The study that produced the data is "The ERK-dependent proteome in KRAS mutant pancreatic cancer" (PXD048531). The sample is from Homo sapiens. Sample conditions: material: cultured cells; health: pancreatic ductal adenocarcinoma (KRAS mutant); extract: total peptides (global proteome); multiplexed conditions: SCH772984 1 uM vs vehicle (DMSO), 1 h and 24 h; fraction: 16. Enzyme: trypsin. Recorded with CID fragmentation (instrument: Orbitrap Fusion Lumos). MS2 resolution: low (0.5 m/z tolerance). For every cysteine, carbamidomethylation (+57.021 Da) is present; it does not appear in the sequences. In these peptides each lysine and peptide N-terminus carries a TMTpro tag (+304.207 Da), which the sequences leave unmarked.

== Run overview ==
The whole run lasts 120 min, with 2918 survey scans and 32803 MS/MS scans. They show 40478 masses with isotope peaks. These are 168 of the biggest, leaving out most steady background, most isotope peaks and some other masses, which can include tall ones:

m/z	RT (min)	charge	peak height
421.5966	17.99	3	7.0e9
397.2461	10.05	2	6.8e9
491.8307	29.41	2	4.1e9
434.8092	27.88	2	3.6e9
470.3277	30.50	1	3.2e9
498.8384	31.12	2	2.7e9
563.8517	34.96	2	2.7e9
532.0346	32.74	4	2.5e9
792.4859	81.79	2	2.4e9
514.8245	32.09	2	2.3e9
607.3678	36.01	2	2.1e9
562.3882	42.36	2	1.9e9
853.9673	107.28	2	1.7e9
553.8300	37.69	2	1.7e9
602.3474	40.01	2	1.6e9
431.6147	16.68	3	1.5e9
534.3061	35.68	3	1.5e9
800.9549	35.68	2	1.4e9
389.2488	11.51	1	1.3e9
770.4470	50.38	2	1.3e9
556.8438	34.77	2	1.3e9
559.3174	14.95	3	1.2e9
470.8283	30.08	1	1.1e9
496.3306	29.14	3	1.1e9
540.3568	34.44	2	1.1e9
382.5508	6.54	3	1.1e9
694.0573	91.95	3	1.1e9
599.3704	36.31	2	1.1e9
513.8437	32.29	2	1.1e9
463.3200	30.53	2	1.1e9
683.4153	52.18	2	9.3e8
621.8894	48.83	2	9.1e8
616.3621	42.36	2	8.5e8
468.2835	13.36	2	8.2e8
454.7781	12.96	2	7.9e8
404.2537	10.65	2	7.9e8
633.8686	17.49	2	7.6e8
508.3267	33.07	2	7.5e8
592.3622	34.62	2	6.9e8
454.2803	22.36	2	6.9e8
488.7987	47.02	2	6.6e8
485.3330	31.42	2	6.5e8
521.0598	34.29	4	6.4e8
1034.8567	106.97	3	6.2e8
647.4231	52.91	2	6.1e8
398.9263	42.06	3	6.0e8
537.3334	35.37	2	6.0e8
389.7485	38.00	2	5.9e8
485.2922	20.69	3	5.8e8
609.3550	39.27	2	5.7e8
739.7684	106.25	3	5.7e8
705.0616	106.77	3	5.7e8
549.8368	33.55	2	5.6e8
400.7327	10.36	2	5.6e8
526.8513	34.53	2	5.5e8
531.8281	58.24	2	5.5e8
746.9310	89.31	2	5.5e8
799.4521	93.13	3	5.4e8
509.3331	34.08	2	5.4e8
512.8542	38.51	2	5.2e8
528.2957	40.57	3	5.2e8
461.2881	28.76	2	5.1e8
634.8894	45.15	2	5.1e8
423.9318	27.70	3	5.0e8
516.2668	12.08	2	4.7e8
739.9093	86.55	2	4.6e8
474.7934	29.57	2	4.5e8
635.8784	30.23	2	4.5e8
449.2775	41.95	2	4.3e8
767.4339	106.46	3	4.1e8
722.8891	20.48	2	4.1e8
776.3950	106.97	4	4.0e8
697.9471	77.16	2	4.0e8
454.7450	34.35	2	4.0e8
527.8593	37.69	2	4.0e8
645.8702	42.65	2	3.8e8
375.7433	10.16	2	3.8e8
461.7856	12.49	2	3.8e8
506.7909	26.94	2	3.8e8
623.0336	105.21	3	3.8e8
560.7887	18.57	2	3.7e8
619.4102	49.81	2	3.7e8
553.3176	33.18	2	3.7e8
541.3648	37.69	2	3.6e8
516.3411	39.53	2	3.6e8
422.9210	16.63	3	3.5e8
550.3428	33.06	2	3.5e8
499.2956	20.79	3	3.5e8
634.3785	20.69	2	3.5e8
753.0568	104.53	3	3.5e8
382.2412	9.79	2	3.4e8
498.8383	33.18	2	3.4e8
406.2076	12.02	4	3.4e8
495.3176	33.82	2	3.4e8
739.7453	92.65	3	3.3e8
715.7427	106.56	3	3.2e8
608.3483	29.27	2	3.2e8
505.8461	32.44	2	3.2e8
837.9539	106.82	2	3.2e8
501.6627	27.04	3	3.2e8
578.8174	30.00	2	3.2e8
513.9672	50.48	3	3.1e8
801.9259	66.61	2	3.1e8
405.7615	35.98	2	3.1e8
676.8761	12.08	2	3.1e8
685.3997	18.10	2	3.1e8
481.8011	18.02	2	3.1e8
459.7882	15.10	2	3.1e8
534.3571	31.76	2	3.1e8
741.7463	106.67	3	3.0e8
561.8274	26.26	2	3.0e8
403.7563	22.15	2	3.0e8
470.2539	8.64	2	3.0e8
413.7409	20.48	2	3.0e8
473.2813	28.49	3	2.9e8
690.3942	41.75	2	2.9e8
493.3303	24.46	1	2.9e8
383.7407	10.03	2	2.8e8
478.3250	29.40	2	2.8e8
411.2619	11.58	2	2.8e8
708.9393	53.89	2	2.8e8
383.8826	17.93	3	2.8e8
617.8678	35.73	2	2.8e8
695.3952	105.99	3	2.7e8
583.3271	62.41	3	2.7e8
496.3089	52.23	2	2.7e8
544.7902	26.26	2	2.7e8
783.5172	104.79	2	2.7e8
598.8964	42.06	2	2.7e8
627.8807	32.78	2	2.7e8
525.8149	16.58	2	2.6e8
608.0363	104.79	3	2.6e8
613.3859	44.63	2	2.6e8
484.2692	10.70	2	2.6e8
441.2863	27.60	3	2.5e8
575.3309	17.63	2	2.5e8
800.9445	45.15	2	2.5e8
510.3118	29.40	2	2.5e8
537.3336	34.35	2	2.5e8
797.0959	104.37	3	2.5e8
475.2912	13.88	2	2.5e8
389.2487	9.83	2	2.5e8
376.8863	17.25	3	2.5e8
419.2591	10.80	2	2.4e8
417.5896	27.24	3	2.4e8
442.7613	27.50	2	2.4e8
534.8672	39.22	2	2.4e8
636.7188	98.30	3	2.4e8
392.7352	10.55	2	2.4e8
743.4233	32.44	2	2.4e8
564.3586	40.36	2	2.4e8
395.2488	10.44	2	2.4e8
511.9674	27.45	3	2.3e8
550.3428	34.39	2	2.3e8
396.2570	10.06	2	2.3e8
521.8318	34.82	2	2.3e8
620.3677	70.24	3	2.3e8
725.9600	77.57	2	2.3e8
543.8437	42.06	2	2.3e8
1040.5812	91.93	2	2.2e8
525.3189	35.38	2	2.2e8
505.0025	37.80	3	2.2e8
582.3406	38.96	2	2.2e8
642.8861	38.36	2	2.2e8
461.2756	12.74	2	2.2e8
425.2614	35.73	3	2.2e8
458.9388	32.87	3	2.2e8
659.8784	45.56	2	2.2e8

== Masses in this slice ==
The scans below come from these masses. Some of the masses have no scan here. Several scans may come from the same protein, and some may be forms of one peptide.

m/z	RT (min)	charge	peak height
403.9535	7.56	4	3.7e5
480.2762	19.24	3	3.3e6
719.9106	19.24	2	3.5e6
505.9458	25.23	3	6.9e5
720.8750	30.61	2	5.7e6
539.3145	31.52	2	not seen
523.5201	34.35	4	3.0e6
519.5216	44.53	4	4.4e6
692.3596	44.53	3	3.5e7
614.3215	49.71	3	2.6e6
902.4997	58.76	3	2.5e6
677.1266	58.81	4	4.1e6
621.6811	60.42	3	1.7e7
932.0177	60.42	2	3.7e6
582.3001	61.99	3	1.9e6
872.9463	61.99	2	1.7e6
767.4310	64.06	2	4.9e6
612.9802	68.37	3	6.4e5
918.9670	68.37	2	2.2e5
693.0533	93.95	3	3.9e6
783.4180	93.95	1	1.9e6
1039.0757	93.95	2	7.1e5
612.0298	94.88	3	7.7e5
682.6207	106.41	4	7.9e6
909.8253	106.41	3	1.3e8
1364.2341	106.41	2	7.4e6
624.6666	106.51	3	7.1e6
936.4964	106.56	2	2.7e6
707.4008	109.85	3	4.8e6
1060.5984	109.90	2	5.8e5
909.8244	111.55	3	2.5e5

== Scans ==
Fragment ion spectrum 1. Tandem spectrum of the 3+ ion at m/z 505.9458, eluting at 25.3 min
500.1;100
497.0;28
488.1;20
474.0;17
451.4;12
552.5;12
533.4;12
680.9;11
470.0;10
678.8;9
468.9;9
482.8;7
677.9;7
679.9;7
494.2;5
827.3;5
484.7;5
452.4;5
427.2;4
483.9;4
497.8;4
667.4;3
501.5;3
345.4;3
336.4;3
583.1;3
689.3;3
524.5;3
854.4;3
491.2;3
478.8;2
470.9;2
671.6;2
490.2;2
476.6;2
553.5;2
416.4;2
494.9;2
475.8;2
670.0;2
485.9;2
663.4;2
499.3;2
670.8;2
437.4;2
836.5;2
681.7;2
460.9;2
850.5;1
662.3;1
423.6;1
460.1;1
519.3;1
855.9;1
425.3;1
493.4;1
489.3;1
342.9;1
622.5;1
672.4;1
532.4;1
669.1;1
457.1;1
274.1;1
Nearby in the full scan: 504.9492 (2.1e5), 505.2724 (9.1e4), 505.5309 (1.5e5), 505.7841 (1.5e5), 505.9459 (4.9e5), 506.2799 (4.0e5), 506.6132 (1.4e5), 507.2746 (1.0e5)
Peak assignments: 451.4 [y1 +K], 552.5 [y2 +T], 345.4 [y3²⁺ +H], 667.4 [b3 +FTN], 827.3 [b4 +C], 474.0 [b5-H2O²⁺ or y5-NH3²⁺], 500.1 [precursor-H2O³⁺]
Best hit: FTNCHTK
P(correct): 98%
Source protein: Ras GTPase-activating protein-binding protein 1 (G3BP1, Q13283)

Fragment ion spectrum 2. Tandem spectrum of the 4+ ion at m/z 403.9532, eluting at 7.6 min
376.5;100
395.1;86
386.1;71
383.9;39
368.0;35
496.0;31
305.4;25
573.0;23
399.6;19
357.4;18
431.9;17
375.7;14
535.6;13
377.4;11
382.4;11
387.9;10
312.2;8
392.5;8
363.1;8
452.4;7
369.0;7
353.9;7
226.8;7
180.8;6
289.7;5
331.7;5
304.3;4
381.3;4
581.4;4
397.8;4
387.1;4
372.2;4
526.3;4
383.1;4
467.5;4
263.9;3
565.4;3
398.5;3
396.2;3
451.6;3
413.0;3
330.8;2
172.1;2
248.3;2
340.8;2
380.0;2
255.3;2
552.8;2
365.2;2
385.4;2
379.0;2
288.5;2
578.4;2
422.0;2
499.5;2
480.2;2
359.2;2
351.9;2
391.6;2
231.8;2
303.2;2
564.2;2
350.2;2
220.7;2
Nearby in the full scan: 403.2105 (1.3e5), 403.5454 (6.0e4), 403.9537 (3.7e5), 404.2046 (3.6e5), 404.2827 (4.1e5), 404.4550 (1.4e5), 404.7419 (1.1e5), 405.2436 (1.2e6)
Peak assignments: 375.7 [y6²⁺], 431.9 [y7²⁺ +L], 496.0 [y9²⁺ +GA], 387.9 [y11³⁺ +GN], 312.2 [b3²⁺ or y8³⁺], 399.6 [precursor-H2O⁴⁺]
Best hit: M(+15.99)GNGALHGDHQR
P(correct): 35%
Source protein: Complement C1q tumor necrosis factor-related protein 3 (C1QTNF3, Q9BXJ4), if the peptide is right

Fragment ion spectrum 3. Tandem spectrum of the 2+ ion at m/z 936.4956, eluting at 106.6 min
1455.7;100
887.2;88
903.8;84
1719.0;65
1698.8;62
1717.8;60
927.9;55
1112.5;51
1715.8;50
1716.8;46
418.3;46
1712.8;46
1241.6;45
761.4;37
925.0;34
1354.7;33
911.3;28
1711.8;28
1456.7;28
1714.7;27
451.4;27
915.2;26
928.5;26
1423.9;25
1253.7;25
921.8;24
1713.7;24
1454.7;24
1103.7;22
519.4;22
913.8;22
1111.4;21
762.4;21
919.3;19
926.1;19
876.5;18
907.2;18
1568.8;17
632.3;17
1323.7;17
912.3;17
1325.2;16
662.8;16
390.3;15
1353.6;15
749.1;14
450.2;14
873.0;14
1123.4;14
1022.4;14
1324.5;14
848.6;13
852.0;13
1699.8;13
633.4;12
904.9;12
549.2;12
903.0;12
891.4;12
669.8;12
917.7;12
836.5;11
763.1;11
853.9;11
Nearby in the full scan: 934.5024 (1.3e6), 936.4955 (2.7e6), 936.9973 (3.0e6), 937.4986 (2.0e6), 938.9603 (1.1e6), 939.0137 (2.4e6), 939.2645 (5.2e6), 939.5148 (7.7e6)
Peak assignments: 450.2 [y3 +CDR], 549.2 [y4 +V], 911.3 [y7 +YQA], 1111.4 [y9 +SL], 1353.6 [y11 +LE], 1454.7 [y12 +T], 418.3 [b1 +L], 519.4 [b2 +T], 632.3 [b3 +L], 761.4 [b4 +E], 848.6 [b5 +S], 1323.7 [b9], 390.3 [a1], 927.9 [precursor-H2O²⁺], 762.4 [b4+i], 912.3 [y7+i]
Best hit: LTLESLYQAVCDR
P(correct): 90%
Source protein: Ubiquitin carboxyl-terminal hydrolase 4 (USP4, Q13107)

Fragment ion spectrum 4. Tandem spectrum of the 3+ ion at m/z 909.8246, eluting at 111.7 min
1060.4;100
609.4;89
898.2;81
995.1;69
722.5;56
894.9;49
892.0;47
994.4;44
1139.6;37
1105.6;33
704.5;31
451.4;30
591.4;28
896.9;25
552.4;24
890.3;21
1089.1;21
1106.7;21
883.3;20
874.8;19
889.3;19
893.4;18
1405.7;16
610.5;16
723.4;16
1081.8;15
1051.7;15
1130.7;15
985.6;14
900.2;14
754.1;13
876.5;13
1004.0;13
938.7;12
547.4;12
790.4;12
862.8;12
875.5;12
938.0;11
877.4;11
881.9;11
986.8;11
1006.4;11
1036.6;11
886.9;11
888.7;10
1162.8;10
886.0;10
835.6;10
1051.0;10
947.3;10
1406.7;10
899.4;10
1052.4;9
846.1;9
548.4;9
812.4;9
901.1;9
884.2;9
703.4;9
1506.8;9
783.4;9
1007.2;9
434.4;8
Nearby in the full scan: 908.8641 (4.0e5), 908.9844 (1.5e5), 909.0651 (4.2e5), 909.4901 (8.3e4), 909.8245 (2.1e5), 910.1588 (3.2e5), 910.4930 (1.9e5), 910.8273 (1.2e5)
Peak assignments: 451.4 [y1 +K], 552.4 [y2 +T], 609.4 [y3 +G], 722.5 [y4 +L], 835.6 [y5 +I], 1036.6 [y8 +GGS], 783.4 [y13²⁺], 434.4 [b1 +E], 547.4 [b2 +I], 790.4 [b4 +GW], 1006.4 [b6 +TD], 1105.6 [b7 +V], 1405.7 [b10 +GGW], 703.4 [b10²⁺], 1506.8 [b11 +T], 754.1 [b11²⁺], 1060.4 [b18²⁺], 1139.6 [b20²⁺ +GT], 591.4 [y3-H2O], 938.0 [b16-H2O²⁺], 994.4 [b17-H2O²⁺], 610.5 [y3+i], 723.4 [y4+i], 1106.7 [b7+i], 1406.7 [b10+i]
Best hit: EIGWTDVGGWTGQGGSILGTK
P(correct): 99%
Source protein: ATP-dependent 6-phosphofructokinase, platelet type (PFKP, Q01813)

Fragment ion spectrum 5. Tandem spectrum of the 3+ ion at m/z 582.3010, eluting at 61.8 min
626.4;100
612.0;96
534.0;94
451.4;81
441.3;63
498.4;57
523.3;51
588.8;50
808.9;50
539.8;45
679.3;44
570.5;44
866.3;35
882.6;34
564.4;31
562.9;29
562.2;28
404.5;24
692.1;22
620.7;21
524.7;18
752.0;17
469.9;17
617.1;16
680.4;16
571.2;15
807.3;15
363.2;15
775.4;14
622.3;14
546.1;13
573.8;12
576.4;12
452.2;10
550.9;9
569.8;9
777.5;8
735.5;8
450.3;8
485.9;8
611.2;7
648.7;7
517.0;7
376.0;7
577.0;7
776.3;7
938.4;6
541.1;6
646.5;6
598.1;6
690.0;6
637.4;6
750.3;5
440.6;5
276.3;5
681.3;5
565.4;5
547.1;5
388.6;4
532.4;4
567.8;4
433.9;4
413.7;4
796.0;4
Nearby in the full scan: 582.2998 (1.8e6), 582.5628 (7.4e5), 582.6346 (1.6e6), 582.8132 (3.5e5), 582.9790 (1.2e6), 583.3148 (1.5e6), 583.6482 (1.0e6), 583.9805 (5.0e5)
Peak assignments: 276.3 [y2 +TR], 363.2 [y3 +S], 523.3 [y4 +C], 622.3 [y5 +V], 679.3 [y6 +G], 750.3 [y7 +A], 376.0 [y7²⁺], 807.3 [y8 +G], 485.9 [y9²⁺ +Y], 646.5 [b3 +VLE], 775.4 [b4 +E], 469.9 [b5²⁺ +Y], 498.4 [b6²⁺ +G], 534.0 [b7²⁺ +A], 562.2 [b8²⁺ +G], 612.0 [b9²⁺ +V], 692.1 [b10²⁺ +C], 735.5 [b11²⁺ +S], 404.5 [y8²⁺ or b1], 576.4 [precursor-H2O³⁺], 680.4 [y6+i], 776.3 [b4+i]
Best hit: VLEEYGAGVCSTR
P(correct): 90%
Source protein: Serine palmitoyltransferase 2 (SPTLC2, O15270)

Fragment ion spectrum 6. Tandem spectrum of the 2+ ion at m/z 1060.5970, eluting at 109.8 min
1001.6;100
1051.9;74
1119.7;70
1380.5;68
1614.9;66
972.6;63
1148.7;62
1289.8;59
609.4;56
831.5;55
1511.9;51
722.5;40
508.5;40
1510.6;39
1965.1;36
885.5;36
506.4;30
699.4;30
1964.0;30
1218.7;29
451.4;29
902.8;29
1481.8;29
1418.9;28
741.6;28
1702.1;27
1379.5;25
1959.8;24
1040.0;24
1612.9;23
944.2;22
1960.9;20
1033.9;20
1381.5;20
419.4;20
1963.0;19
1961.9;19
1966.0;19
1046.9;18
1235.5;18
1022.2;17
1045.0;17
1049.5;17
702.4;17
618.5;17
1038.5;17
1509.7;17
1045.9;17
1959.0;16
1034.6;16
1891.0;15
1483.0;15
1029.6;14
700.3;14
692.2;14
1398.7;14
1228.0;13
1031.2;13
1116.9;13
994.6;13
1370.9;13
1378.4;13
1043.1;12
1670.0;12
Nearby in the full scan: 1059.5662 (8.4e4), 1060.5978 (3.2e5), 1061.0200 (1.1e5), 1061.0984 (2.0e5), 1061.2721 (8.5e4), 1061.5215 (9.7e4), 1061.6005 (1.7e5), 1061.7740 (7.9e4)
Peak assignments: 451.4 [y1 +K], 508.5 [y2 +G], 609.4 [y3 +T], 722.5 [y4 +L], 972.6 [y6 +SY], 1119.7 [y7 +F], 1289.8 [y9 +AV], 1418.9 [y10 +E], 1614.9 [y12 +PV], 1702.1 [y13 +S], 419.4 [b1 +N], 506.4 [b2 +S], 702.4 [b4 +PV], 831.5 [b5 +E], 1001.6 [b7 +AV], 1148.7 [b8 +F], 1398.7 [b10 +SY], 1511.9 [b11 +L], 1612.9 [b12 +T], 1670.0 [b13 +G], 885.5 [y5 or b6-NH3], 1218.7 [y8 or b9-NH3], 1051.9 [precursor-H2O²⁺]
Best hit: NSPVEAVFSYLTGK
P(correct): 99%
Source protein: Nuclear pore complex protein Nup98-Nup96 (NUP98, P52948)

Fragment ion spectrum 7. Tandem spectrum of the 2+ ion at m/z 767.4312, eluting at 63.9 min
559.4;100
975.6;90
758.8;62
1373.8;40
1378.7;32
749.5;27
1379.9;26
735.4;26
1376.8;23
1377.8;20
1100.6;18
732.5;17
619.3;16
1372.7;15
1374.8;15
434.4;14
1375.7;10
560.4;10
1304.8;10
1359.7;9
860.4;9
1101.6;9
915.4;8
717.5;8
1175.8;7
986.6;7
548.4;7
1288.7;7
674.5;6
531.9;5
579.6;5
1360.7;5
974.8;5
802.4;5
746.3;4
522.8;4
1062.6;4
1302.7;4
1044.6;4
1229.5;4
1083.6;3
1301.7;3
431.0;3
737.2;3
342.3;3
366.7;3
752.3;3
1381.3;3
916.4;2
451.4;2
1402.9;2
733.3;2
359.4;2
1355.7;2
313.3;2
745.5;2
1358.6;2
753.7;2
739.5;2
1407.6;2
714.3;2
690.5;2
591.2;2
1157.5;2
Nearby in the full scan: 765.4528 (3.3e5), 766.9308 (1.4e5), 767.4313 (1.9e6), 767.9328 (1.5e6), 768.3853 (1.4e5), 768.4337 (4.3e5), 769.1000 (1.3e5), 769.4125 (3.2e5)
Peak assignments: 359.4 [y3 +LAR], 559.4 [y5 +SI], 674.5 [y6 +D], 802.4 [y7 +Q], 915.4 [y8 +L], 986.6 [y9 +A], 1100.6 [y10 +N], 434.4 [b1 +E], 548.4 [b2 +N], 619.3 [b3 +A], 732.5 [b4 +L], 860.4 [b5 +Q], 975.6 [b6 +D], 1062.6 [b7 +S], 1175.8 [b8 +I], 1288.7 [b9 +L], 1359.7 [b10 +A], 342.3 [y3-NH3], 1083.6 [y10-NH3], 714.3 [b4-H2O], 1044.6 [b7-H2O], 758.8 [precursor-H2O²⁺], 560.4 [y5+i], 733.3 [b4+i], 916.4 [y8+i], 1101.6 [y10+i], 1360.7 [b10+i]
Best hit: ENALQDSILAR
P(correct): 99%
Source protein: Utrophin (UTRN, P46939)

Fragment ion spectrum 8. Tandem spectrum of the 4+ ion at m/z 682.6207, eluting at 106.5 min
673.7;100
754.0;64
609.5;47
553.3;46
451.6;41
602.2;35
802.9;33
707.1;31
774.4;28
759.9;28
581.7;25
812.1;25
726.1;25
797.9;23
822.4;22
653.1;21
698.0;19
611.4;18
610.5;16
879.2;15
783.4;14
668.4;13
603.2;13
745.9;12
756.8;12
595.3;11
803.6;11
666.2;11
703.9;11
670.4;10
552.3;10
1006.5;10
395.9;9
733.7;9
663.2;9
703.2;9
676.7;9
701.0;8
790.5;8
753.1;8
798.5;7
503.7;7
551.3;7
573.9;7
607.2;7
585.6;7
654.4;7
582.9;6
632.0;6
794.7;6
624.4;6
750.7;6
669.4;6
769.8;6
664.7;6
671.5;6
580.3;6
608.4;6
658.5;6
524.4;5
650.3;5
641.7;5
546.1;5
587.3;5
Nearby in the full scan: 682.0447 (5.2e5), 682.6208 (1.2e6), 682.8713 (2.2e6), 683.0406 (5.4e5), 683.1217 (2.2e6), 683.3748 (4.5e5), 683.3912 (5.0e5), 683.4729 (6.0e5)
The same neutral mass as scan 4, in a different charge state, but 5 min earlier. The peaks in common include scan 4's b4, b6, b10²⁺, b11²⁺, y1, y2, y3 and y13²⁺.
Peak assignments: 451.6 [y1 +K], 552.3 [y2 +T], 609.5 [y3 +G], 611.4 [y10²⁺], 783.4 [y13²⁺ +GWT], 812.1 [y14²⁺ +G], 790.5 [b4], 1006.5 [b6 +TD], 703.2 [b10²⁺], 754.0 [b11²⁺ +T], 610.5 [y3+i]
Best hit: EIGWTDVGGWTGQGGSILGTK
P(correct): 90%
Source protein: ATP-dependent 6-phosphofructokinase, platelet type (PFKP, Q01813)

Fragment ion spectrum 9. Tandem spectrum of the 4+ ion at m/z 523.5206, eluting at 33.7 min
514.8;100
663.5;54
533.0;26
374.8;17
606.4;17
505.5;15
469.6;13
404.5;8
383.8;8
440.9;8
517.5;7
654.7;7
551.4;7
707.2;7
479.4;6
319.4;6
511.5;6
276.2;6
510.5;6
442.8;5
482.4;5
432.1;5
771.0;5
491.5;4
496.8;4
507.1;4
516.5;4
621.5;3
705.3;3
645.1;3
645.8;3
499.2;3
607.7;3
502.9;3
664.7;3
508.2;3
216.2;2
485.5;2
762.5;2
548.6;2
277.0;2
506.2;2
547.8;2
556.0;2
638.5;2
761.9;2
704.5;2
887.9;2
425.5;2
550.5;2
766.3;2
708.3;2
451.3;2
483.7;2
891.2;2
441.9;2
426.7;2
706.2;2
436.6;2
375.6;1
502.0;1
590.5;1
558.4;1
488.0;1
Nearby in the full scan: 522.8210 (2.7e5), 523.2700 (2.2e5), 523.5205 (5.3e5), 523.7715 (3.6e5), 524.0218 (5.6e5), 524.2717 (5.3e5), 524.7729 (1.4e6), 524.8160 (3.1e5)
Peak assignments: 533.0 [y6²⁺], 606.4 [y7²⁺ +F], 663.5 [y8²⁺ +N], 551.4 [b2 +VM(+15.99)], 638.5 [b3 +S], 383.8 [b4²⁺ +Q], 505.5 [b6-H2O²⁺], 404.5 [b1 or y7³⁺]
Best hit: VM(+15.99)SQNFTNCHTK
P(correct): 99%
Source protein: Ras GTPase-activating protein-binding protein 1 (G3BP1, Q13283)

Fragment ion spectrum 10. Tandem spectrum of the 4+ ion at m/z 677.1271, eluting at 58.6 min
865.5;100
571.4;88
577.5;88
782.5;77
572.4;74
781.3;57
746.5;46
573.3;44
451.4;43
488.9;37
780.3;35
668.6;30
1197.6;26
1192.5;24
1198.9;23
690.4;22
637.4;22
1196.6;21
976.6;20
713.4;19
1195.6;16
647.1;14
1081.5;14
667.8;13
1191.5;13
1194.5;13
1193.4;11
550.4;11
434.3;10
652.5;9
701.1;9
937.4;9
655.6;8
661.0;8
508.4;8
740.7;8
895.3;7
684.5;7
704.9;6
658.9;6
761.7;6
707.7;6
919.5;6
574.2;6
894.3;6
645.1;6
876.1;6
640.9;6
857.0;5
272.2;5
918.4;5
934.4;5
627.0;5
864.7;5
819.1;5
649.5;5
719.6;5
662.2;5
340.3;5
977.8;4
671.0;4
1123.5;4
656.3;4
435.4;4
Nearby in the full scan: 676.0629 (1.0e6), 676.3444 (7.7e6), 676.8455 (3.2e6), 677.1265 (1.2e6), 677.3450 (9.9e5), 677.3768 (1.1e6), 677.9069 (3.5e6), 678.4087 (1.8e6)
Peak assignments: 451.4 [y1 +K], 550.4 [y2 +V], 637.4 [y3 +S], 976.6 [y6 +PEI], 488.9 [y6²⁺], 704.9 [y7²⁺ +K], 819.1 [y9²⁺ +NN], 876.1 [y10²⁺ +N], 649.5 [b8²⁺], 865.5 [b9²⁺ +K], 434.3 [y1-NH3], 937.4 [b5-H2O]
Best hit: SCFQQNNNKPEISVK
P(correct): 99%
Source protein: Utrophin (UTRN, P46939)

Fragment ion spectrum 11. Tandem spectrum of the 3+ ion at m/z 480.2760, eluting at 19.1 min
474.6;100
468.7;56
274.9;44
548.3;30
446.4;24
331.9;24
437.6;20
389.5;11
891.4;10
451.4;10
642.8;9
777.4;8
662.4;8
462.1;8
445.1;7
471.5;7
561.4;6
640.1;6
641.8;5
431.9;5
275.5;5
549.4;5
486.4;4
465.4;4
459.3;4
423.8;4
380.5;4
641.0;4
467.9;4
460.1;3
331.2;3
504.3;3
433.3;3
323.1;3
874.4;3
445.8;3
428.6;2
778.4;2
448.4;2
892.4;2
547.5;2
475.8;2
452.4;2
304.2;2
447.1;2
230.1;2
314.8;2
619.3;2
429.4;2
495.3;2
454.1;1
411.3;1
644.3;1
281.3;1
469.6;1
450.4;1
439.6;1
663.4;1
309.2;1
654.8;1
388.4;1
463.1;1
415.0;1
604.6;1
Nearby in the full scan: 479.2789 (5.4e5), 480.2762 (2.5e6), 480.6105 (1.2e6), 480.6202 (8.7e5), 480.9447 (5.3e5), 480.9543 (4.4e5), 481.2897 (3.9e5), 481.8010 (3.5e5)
Peak assignments: 451.4 [y1 +K], 548.3 [y2 +P], 274.9 [y2²⁺], 561.4 [b2 +QQ], 891.4 [b5 +TDN], 446.4 [b5²⁺], 874.4 [b5-NH3], 331.9 [y3²⁺ or b3²⁺], 389.5 [y4²⁺ or b4²⁺], 662.4 [y3 or b3], 777.4 [y4 or b4], 474.6 [precursor-H2O³⁺], 452.4 [y1+i], 549.4 [y2+i], 892.4 [b5+i]
Best hit: QQTDNPK
P(correct): 99%
Source protein: Utrophin (UTRN, P46939)

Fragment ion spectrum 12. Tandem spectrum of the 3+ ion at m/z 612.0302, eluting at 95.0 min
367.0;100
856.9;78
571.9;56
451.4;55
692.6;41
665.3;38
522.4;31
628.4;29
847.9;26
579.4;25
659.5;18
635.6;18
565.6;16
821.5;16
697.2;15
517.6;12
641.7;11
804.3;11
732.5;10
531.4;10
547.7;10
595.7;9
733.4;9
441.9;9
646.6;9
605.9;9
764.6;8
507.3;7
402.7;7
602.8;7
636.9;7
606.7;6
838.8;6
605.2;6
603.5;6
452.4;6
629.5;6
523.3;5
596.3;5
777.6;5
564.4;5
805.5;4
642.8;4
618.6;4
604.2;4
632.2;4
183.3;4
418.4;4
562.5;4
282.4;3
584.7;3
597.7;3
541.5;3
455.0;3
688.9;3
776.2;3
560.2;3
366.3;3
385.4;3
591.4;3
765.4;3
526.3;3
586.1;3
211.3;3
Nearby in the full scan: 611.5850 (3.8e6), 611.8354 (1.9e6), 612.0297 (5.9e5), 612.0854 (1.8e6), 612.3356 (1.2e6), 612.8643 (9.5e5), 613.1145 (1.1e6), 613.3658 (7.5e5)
Peak assignments: 451.4 [y1 +K], 579.4 [y2 +Q], 821.5 [y4 +EL], 418.4 [b1 +L], 441.9 [b5²⁺], 507.3 [b6²⁺ +M], 571.9 [b7²⁺ +E], 628.4 [b8²⁺ +L], 692.6 [y3 or b9²⁺], 452.4 [y1+i]
Best hit: LHDVLMELQK
P(correct): 99%
Source protein: Utrophin (UTRN, P46939)

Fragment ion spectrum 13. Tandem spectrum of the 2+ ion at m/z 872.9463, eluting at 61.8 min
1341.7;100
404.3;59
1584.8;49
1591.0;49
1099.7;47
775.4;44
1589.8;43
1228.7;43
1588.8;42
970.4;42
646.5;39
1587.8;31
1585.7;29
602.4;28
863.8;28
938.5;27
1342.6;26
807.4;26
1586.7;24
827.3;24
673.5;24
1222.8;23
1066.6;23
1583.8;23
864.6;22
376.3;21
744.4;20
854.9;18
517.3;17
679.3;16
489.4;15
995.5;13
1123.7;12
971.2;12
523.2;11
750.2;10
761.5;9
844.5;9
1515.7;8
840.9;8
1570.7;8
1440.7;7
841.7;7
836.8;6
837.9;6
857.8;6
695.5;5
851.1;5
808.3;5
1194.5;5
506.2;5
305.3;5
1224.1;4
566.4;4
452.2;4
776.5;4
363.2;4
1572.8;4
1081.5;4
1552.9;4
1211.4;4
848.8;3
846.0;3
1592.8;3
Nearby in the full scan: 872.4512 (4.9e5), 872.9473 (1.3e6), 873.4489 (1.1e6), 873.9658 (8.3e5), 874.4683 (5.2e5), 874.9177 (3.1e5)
The same neutral mass as scan 5, in a different charge state and at about the same time. Recurring here: that scan's b3, b4, y3, y4, y6, y7 and y8.
Peak assignments: 363.2 [y3 +STR], 523.2 [y4 +C], 679.3 [y6 +GV], 750.2 [y7 +A], 807.4 [y8 +G], 970.4 [y9 +Y], 1099.7 [y10 +E], 1228.7 [y11 +E], 1341.7 [y12 +L], 404.3 [b1 +V], 517.3 [b2 +L], 646.5 [b3 +E], 775.4 [b4 +E], 938.5 [b5 +Y], 995.5 [b6 +G], 1066.6 [b7 +A], 1123.7 [b8 +G], 1222.8 [b9 +V], 1570.7 [b12 +CST], 506.2 [y4-NH3], 1081.5 [y10-H2O], 1211.4 [y11-NH3], 1552.9 [b12-H2O], 376.3 [a1], 489.4 [a2], 863.8 [precursor-H2O²⁺], 776.5 [b4+i], 808.3 [y8+i], 971.2 [y9+i], 1342.6 [y12+i]
Best hit: VLEEYGAGVCSTR
P(correct): 99%
Source protein: Serine palmitoyltransferase 2 (SPTLC2, O15270)

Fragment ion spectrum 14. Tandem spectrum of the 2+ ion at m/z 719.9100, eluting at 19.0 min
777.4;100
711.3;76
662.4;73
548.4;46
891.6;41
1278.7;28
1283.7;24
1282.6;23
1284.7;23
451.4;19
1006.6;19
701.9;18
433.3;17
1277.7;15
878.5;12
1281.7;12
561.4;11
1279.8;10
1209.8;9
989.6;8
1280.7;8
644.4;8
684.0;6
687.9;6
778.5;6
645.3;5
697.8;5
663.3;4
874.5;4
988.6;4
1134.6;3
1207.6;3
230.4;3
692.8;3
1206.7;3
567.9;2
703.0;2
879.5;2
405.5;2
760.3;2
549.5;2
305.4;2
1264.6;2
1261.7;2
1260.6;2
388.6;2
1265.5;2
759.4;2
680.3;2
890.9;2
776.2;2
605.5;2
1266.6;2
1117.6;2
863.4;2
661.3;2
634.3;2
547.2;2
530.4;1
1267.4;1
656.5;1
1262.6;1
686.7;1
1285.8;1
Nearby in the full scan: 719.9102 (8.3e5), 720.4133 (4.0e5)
Same neutral mass as scan 11, in a different charge state and at about the same time. Shared peaks include scan 11's b2, b5, y1 and y2.
Peak assignments: 451.4 [y1 +K], 548.4 [y2 +P], 878.5 [y5 +TDN], 1006.6 [y6 +Q], 433.3 [b1 +Q], 561.4 [b2 +Q], 891.6 [b5 +TDN], 530.4 [y2-H2O], 989.6 [y6-NH3], 874.5 [b5-NH3], 634.3 [a3], 662.4 [y3 or b3], 777.4 [y4 or b4], 711.3 [precursor-H2O²⁺], 549.5 [y2+i], 879.5 [y5+i]
Best hit: QQTDNPK
P(correct): 99%
Source protein: Utrophin (UTRN, P46939)

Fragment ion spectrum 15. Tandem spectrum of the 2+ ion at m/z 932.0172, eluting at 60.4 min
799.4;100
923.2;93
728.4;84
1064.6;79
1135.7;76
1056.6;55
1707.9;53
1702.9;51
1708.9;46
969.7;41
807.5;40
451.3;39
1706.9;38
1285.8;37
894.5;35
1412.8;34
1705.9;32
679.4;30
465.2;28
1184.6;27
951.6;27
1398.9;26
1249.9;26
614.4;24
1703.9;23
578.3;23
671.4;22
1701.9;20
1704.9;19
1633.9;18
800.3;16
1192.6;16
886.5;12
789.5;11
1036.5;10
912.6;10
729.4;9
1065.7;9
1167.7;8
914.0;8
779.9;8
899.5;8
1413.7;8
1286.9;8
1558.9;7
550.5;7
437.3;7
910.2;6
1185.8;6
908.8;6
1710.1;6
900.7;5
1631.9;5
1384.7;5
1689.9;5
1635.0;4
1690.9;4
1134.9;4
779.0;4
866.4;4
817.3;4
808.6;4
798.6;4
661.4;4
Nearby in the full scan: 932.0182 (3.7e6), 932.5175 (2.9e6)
Peak assignments: 451.3 [y1 +K], 614.4 [y2 +Y], 671.4 [y3 +G], 728.4 [y4 +G], 799.4 [y5 +A], 912.6 [y6 +I], 969.7 [y7 +G], 1056.6 [y8 +S], 1184.6 [y9 +Q], 1285.8 [y10 +T], 1398.9 [y11 +L], 465.2 [b1 +C], 578.3 [b2 +L], 679.4 [b3 +T], 807.5 [b4 +Q], 894.5 [b5 +S], 951.6 [b6 +G], 1064.6 [b7 +I], 1135.7 [b8 +A], 1192.6 [b9 +G], 1412.8 [b11 +GY], 1167.7 [y9-NH3], 661.4 [b3-H2O], 789.5 [b4-H2O], 437.3 [a1], 550.5 [a2], 866.4 [a5], 1384.7 [a11], 923.2 [precursor-H2O²⁺], 729.4 [y4+i], 800.3 [y5+i], 808.6 [b4+i], 1065.7 [b7+i], 1185.8 [y9+i], 1286.9 [y10+i], 1413.7 [b11+i]
Best hit: CLTQSGIAGGYK
P(correct): 99%
Source protein: Sorcin (SRI, P30626)

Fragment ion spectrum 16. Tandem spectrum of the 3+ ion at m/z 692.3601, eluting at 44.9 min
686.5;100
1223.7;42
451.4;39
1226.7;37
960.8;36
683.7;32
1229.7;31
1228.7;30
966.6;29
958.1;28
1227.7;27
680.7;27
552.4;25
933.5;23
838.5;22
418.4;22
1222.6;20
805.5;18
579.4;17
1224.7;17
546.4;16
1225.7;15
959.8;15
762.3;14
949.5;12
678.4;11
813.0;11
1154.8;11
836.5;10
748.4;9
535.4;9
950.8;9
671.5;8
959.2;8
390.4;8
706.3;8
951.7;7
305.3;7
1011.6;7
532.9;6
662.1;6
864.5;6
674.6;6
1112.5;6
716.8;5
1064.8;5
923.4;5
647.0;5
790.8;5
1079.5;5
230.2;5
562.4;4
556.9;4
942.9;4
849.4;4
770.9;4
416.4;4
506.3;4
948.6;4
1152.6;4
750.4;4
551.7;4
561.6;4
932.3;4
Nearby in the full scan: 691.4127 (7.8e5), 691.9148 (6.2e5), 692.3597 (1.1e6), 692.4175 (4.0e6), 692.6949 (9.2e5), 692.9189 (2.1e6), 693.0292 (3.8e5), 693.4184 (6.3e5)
Compared with scan 1, this peptide measures about 559.24 Da heavier. Recurring here: scan 1's y1 and y2. Shifted by that mass: that scan's b3 to 1226.7 (b8 here).
Peak assignments: 451.4 [y1 +K], 552.4 [y2 +T], 849.4 [y4 +CH], 1064.8 [y6 +TN], 532.9 [y6²⁺], 770.9 [y10²⁺], 535.4 [b2 +VM], 750.4 [b4 +SQ], 864.5 [b5 +N], 1011.6 [b6 +F], 506.3 [b6²⁺], 1112.5 [b7 +T], 556.9 [b7²⁺], 1226.7 [b8 +N], 813.0 [b11²⁺ +CHT], 671.5 [y3-H2O], 836.5 [y11²⁺ or a5], 686.5 [precursor-H2O³⁺], 1227.7 [b8+i]
Best hit: VMSQNFTNCHTK
P(correct): 99%
Source protein: Ras GTPase-activating protein-binding protein 1 (G3BP1, Q13283)

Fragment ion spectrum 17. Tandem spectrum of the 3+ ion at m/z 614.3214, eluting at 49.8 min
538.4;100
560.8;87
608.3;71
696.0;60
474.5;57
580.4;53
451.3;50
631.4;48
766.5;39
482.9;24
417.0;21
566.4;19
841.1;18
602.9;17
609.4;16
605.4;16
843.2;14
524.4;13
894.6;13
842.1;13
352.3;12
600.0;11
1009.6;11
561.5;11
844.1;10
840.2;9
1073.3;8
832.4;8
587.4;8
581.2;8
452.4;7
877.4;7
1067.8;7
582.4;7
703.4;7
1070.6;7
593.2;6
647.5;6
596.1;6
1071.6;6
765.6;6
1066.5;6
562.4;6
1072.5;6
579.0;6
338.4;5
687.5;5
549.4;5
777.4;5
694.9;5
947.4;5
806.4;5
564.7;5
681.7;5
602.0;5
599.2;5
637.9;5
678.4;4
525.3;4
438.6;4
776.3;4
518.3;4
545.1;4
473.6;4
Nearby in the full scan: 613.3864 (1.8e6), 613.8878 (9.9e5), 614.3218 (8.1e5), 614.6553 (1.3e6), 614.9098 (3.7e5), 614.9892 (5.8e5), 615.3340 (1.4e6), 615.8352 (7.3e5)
Peak assignments: 451.3 [y1 +K], 580.4 [y2 +E], 766.5 [y3 +W], 894.6 [y4 +Q], 1009.6 [y5 +D], 566.4 [b3 +GGF], 703.4 [b4 +H], 352.3 [b4²⁺], 832.4 [b5 +E], 417.0 [b5²⁺], 947.4 [b6 +D], 474.5 [b6²⁺], 631.4 [b8²⁺ +QW], 696.0 [b9²⁺ +E], 560.8 [y6-H2O²⁺], 538.4 [a3 or b7²⁺], 608.3 [precursor-H2O³⁺], 452.4 [y1+i], 581.2 [y2+i]
Best hit: GGFHEDQWEK
P(correct): 99%
Source protein: Tetratricopeptide repeat protein 4 (TTC4, O95801)

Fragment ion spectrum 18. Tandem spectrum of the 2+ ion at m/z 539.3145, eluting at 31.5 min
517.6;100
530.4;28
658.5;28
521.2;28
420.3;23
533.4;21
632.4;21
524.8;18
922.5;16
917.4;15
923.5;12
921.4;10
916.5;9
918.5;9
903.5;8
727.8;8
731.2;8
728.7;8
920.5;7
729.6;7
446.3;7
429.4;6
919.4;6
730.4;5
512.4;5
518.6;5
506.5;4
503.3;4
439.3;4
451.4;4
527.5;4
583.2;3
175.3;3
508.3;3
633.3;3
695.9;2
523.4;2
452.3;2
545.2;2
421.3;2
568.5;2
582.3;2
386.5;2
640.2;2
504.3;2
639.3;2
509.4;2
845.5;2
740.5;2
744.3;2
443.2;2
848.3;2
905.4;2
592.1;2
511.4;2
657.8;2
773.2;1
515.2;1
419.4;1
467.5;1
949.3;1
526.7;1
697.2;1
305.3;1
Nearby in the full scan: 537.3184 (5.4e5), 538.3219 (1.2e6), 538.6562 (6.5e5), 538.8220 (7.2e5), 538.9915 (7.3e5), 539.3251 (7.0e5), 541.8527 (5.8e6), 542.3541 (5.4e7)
Peak assignments: 175.3 [y1 +R], 446.3 [y4 +PSS], 658.5 [y6 +LV], 420.3 [b1 +D], 533.4 [b2 +L], 632.4 [b3 +V], 903.5 [b6 +PSS], 530.4 [precursor-H2O²⁺], 421.3 [b1+i], 633.3 [b3+i]
Best hit: DLVPSSR
P(correct): 45%
Could also be: DIVPSSR (45%)
Leucine and isoleucine cannot be told apart here.
Source protein: Protein FAM234A (FAM234A, Q9H0X4) (or a close relative)

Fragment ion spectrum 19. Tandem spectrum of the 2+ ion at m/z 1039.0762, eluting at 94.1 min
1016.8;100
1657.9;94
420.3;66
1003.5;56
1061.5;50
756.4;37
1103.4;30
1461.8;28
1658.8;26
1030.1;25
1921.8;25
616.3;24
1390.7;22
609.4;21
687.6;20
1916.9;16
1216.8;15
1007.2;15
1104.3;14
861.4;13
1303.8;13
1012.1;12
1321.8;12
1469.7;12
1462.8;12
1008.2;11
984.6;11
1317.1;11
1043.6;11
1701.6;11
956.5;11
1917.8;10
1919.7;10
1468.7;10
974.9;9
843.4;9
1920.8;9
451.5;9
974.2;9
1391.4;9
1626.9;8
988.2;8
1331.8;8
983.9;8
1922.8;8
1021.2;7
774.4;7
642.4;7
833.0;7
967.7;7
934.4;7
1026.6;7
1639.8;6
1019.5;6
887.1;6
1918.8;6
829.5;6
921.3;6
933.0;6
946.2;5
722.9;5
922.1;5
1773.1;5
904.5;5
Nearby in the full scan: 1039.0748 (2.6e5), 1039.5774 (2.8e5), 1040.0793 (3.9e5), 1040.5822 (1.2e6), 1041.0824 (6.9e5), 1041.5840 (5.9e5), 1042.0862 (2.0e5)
Peak assignments: 451.5 [y1 +K], 609.4 [y3 +GT], 756.4 [y4 +F], 1016.8 [y6 +PY], 1103.4 [y7 +S], 1216.8 [y8 +L], 1303.8 [y9 +S], 1390.7 [y10 +S], 1461.8 [y11 +A], 1657.9 [y13 +PV], 829.5 [y13²⁺], 420.3 [b1 +D], 616.3 [b3 +PV], 687.6 [b4 +A], 774.4 [b5 +S], 861.4 [b6 +S], 1061.5 [b8 +LS], 1321.8 [b10 +PY], 1468.7 [b11 +F], 1626.9 [b13 +GT], 1639.8 [y13-H2O], 843.4 [b6-H2O], 956.5 [b7-H2O], 1043.6 [b8-H2O], 1030.1 [precursor-H2O²⁺], 1104.3 [y7+i], 1462.8 [y11+i], 1658.8 [y13+i]
Best hit: DPVASSLSPYFGTK
P(correct): 99%
Source protein: Multiple inositol polyphosphate phosphatase 1 (MINPP1, Q9UNW1)

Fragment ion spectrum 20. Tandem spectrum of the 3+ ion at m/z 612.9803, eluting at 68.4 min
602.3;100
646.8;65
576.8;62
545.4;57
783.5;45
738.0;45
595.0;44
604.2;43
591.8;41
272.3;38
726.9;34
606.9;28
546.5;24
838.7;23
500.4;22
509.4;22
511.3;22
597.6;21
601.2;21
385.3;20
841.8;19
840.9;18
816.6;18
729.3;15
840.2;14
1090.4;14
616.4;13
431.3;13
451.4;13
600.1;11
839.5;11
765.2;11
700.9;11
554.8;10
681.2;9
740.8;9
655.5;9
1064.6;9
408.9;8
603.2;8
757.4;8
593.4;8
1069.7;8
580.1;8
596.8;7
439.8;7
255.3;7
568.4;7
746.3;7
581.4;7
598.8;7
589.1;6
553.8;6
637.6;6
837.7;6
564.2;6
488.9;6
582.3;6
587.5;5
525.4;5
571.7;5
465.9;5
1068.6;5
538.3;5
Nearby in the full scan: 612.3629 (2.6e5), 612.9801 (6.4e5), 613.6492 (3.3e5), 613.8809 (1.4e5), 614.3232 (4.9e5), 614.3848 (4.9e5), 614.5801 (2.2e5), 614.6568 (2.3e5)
Peak assignments: 272.3 [y2 +PR], 385.3 [y3 +L], 545.4 [y4 +C], 616.4 [y5 +A], 816.6 [y7 +SI], 408.9 [y7²⁺], 488.9 [y8²⁺ +C], 511.3 [b6²⁺], 554.8 [b7²⁺ +S], 726.9 [b10²⁺ +IAC], 783.5 [b11²⁺ +L], 255.3 [y2-NH3]
Best hit: LQAEDCSIACLPR
P(correct): 99%
Source protein: Receptor-type tyrosine-protein phosphatase kappa (PTPRK, Q15262)

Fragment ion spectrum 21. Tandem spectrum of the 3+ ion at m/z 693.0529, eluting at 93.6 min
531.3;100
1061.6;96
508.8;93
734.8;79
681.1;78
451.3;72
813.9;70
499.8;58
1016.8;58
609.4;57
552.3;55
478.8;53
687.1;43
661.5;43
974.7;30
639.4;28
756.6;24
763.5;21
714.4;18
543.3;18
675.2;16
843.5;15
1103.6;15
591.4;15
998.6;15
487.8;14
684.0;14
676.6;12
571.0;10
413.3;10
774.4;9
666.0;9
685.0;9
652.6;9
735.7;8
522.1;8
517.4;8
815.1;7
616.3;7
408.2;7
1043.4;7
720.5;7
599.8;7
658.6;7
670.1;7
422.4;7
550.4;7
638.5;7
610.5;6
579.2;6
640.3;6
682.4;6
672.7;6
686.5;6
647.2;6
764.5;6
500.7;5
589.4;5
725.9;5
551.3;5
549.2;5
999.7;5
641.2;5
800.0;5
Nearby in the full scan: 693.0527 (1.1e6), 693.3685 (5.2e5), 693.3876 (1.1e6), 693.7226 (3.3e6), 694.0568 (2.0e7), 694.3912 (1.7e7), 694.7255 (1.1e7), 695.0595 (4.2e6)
The same neutral mass as scan 19, in a different charge state and at about the same time. Recurring here: that scan's b3, b5, b8, y1, y3, y4, y6 and y7.
Peak assignments: 451.3 [y1 +K], 552.3 [y2 +T], 609.4 [y3 +G], 756.6 [y4 +F], 1016.8 [y6 +PY], 508.8 [y6²⁺], 1103.6 [y7 +S], 517.4 [b2 +DP], 616.3 [b3 +V], 774.4 [b5 +AS], 974.7 [b7 +SL], 487.8 [b7²⁺], 1061.6 [b8 +S], 531.3 [b8²⁺], 661.5 [b10²⁺ +PY], 734.8 [b11²⁺ +F], 763.5 [b12²⁺ +G], 813.9 [b13²⁺ +T], 591.4 [y3-H2O], 998.6 [y6-H2O], 843.5 [b6-H2O], 478.8 [b7-H2O²⁺], 571.0 [b9-H2O²⁺], 652.6 [y9²⁺ or b10-H2O²⁺], 610.5 [y3+i]
Best hit: DPVASSLSPYFGTK
P(correct): 99%
Source protein: Multiple inositol polyphosphate phosphatase 1 (MINPP1, Q9UNW1)

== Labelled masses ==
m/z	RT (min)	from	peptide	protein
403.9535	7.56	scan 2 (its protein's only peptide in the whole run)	M(+15.99)GNGALHGDHQR (only a guess)	C1QTNF3, if the peptide is right (rests on one peptide)
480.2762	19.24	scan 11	QQTDNPK	UTRN
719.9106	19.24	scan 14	QQTDNPK	UTRN
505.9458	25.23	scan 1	FTNCHTK	G3BP1
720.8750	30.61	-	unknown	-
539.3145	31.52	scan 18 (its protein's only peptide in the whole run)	DLVPSSR (I or L uncertain)	FAM234A (or a close relative) (rests on one peptide)
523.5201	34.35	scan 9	VM(+15.99)SQNFTNCHTK	G3BP1
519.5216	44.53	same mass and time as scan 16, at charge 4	VMSQNFTNCHTK	G3BP1
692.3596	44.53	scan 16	VMSQNFTNCHTK	G3BP1
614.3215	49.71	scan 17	GGFHEDQWEK	TTC4
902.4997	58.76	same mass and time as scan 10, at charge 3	SCFQQNNNKPEISVK	UTRN
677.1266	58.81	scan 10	SCFQQNNNKPEISVK	UTRN
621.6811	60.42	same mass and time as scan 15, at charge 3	CLTQSGIAGGYK	SRI
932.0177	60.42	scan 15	CLTQSGIAGGYK	SRI
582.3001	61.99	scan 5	VLEEYGAGVCSTR	SPTLC2
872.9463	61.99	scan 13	VLEEYGAGVCSTR	SPTLC2
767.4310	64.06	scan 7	ENALQDSILAR	UTRN
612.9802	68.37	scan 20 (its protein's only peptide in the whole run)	LQAEDCSIACLPR	PTPRK (rests on one peptide)
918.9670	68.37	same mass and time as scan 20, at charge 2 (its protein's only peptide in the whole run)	LQAEDCSIACLPR	PTPRK (rests on one peptide)
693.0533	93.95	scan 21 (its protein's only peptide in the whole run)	DPVASSLSPYFGTK	MINPP1 (rests on one peptide)
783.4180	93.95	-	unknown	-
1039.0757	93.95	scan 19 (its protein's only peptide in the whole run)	DPVASSLSPYFGTK	MINPP1 (rests on one peptide)
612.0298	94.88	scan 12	LHDVLMELQK	UTRN
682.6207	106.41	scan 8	EIGWTDVGGWTGQGGSILGTK	PFKP
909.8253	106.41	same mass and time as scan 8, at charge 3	EIGWTDVGGWTGQGGSILGTK	PFKP
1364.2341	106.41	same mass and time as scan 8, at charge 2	EIGWTDVGGWTGQGGSILGTK	PFKP
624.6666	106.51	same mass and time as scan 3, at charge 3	LTLESLYQAVCDR	USP4
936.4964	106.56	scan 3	LTLESLYQAVCDR	USP4
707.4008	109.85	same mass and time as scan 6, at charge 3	NSPVEAVFSYLTGK	NUP98
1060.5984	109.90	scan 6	NSPVEAVFSYLTGK	NUP98
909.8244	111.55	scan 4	EIGWTDVGGWTGQGGSILGTK	PFKP

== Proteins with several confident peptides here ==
- Scans 1, 9 and 16: 2 peptides of Ras GTPase-activating protein-binding protein 1 (G3BP1, Q13283). These scans cover residues 65-76 of its 466 residues.
- Scans 7, 10, 11, 12 and 14: 4 peptides of Utrophin (UTRN, P46939). These scans cover residues 415-424, 1506-1512, 2476-2486 and 3022-3036 of its 3433 residues.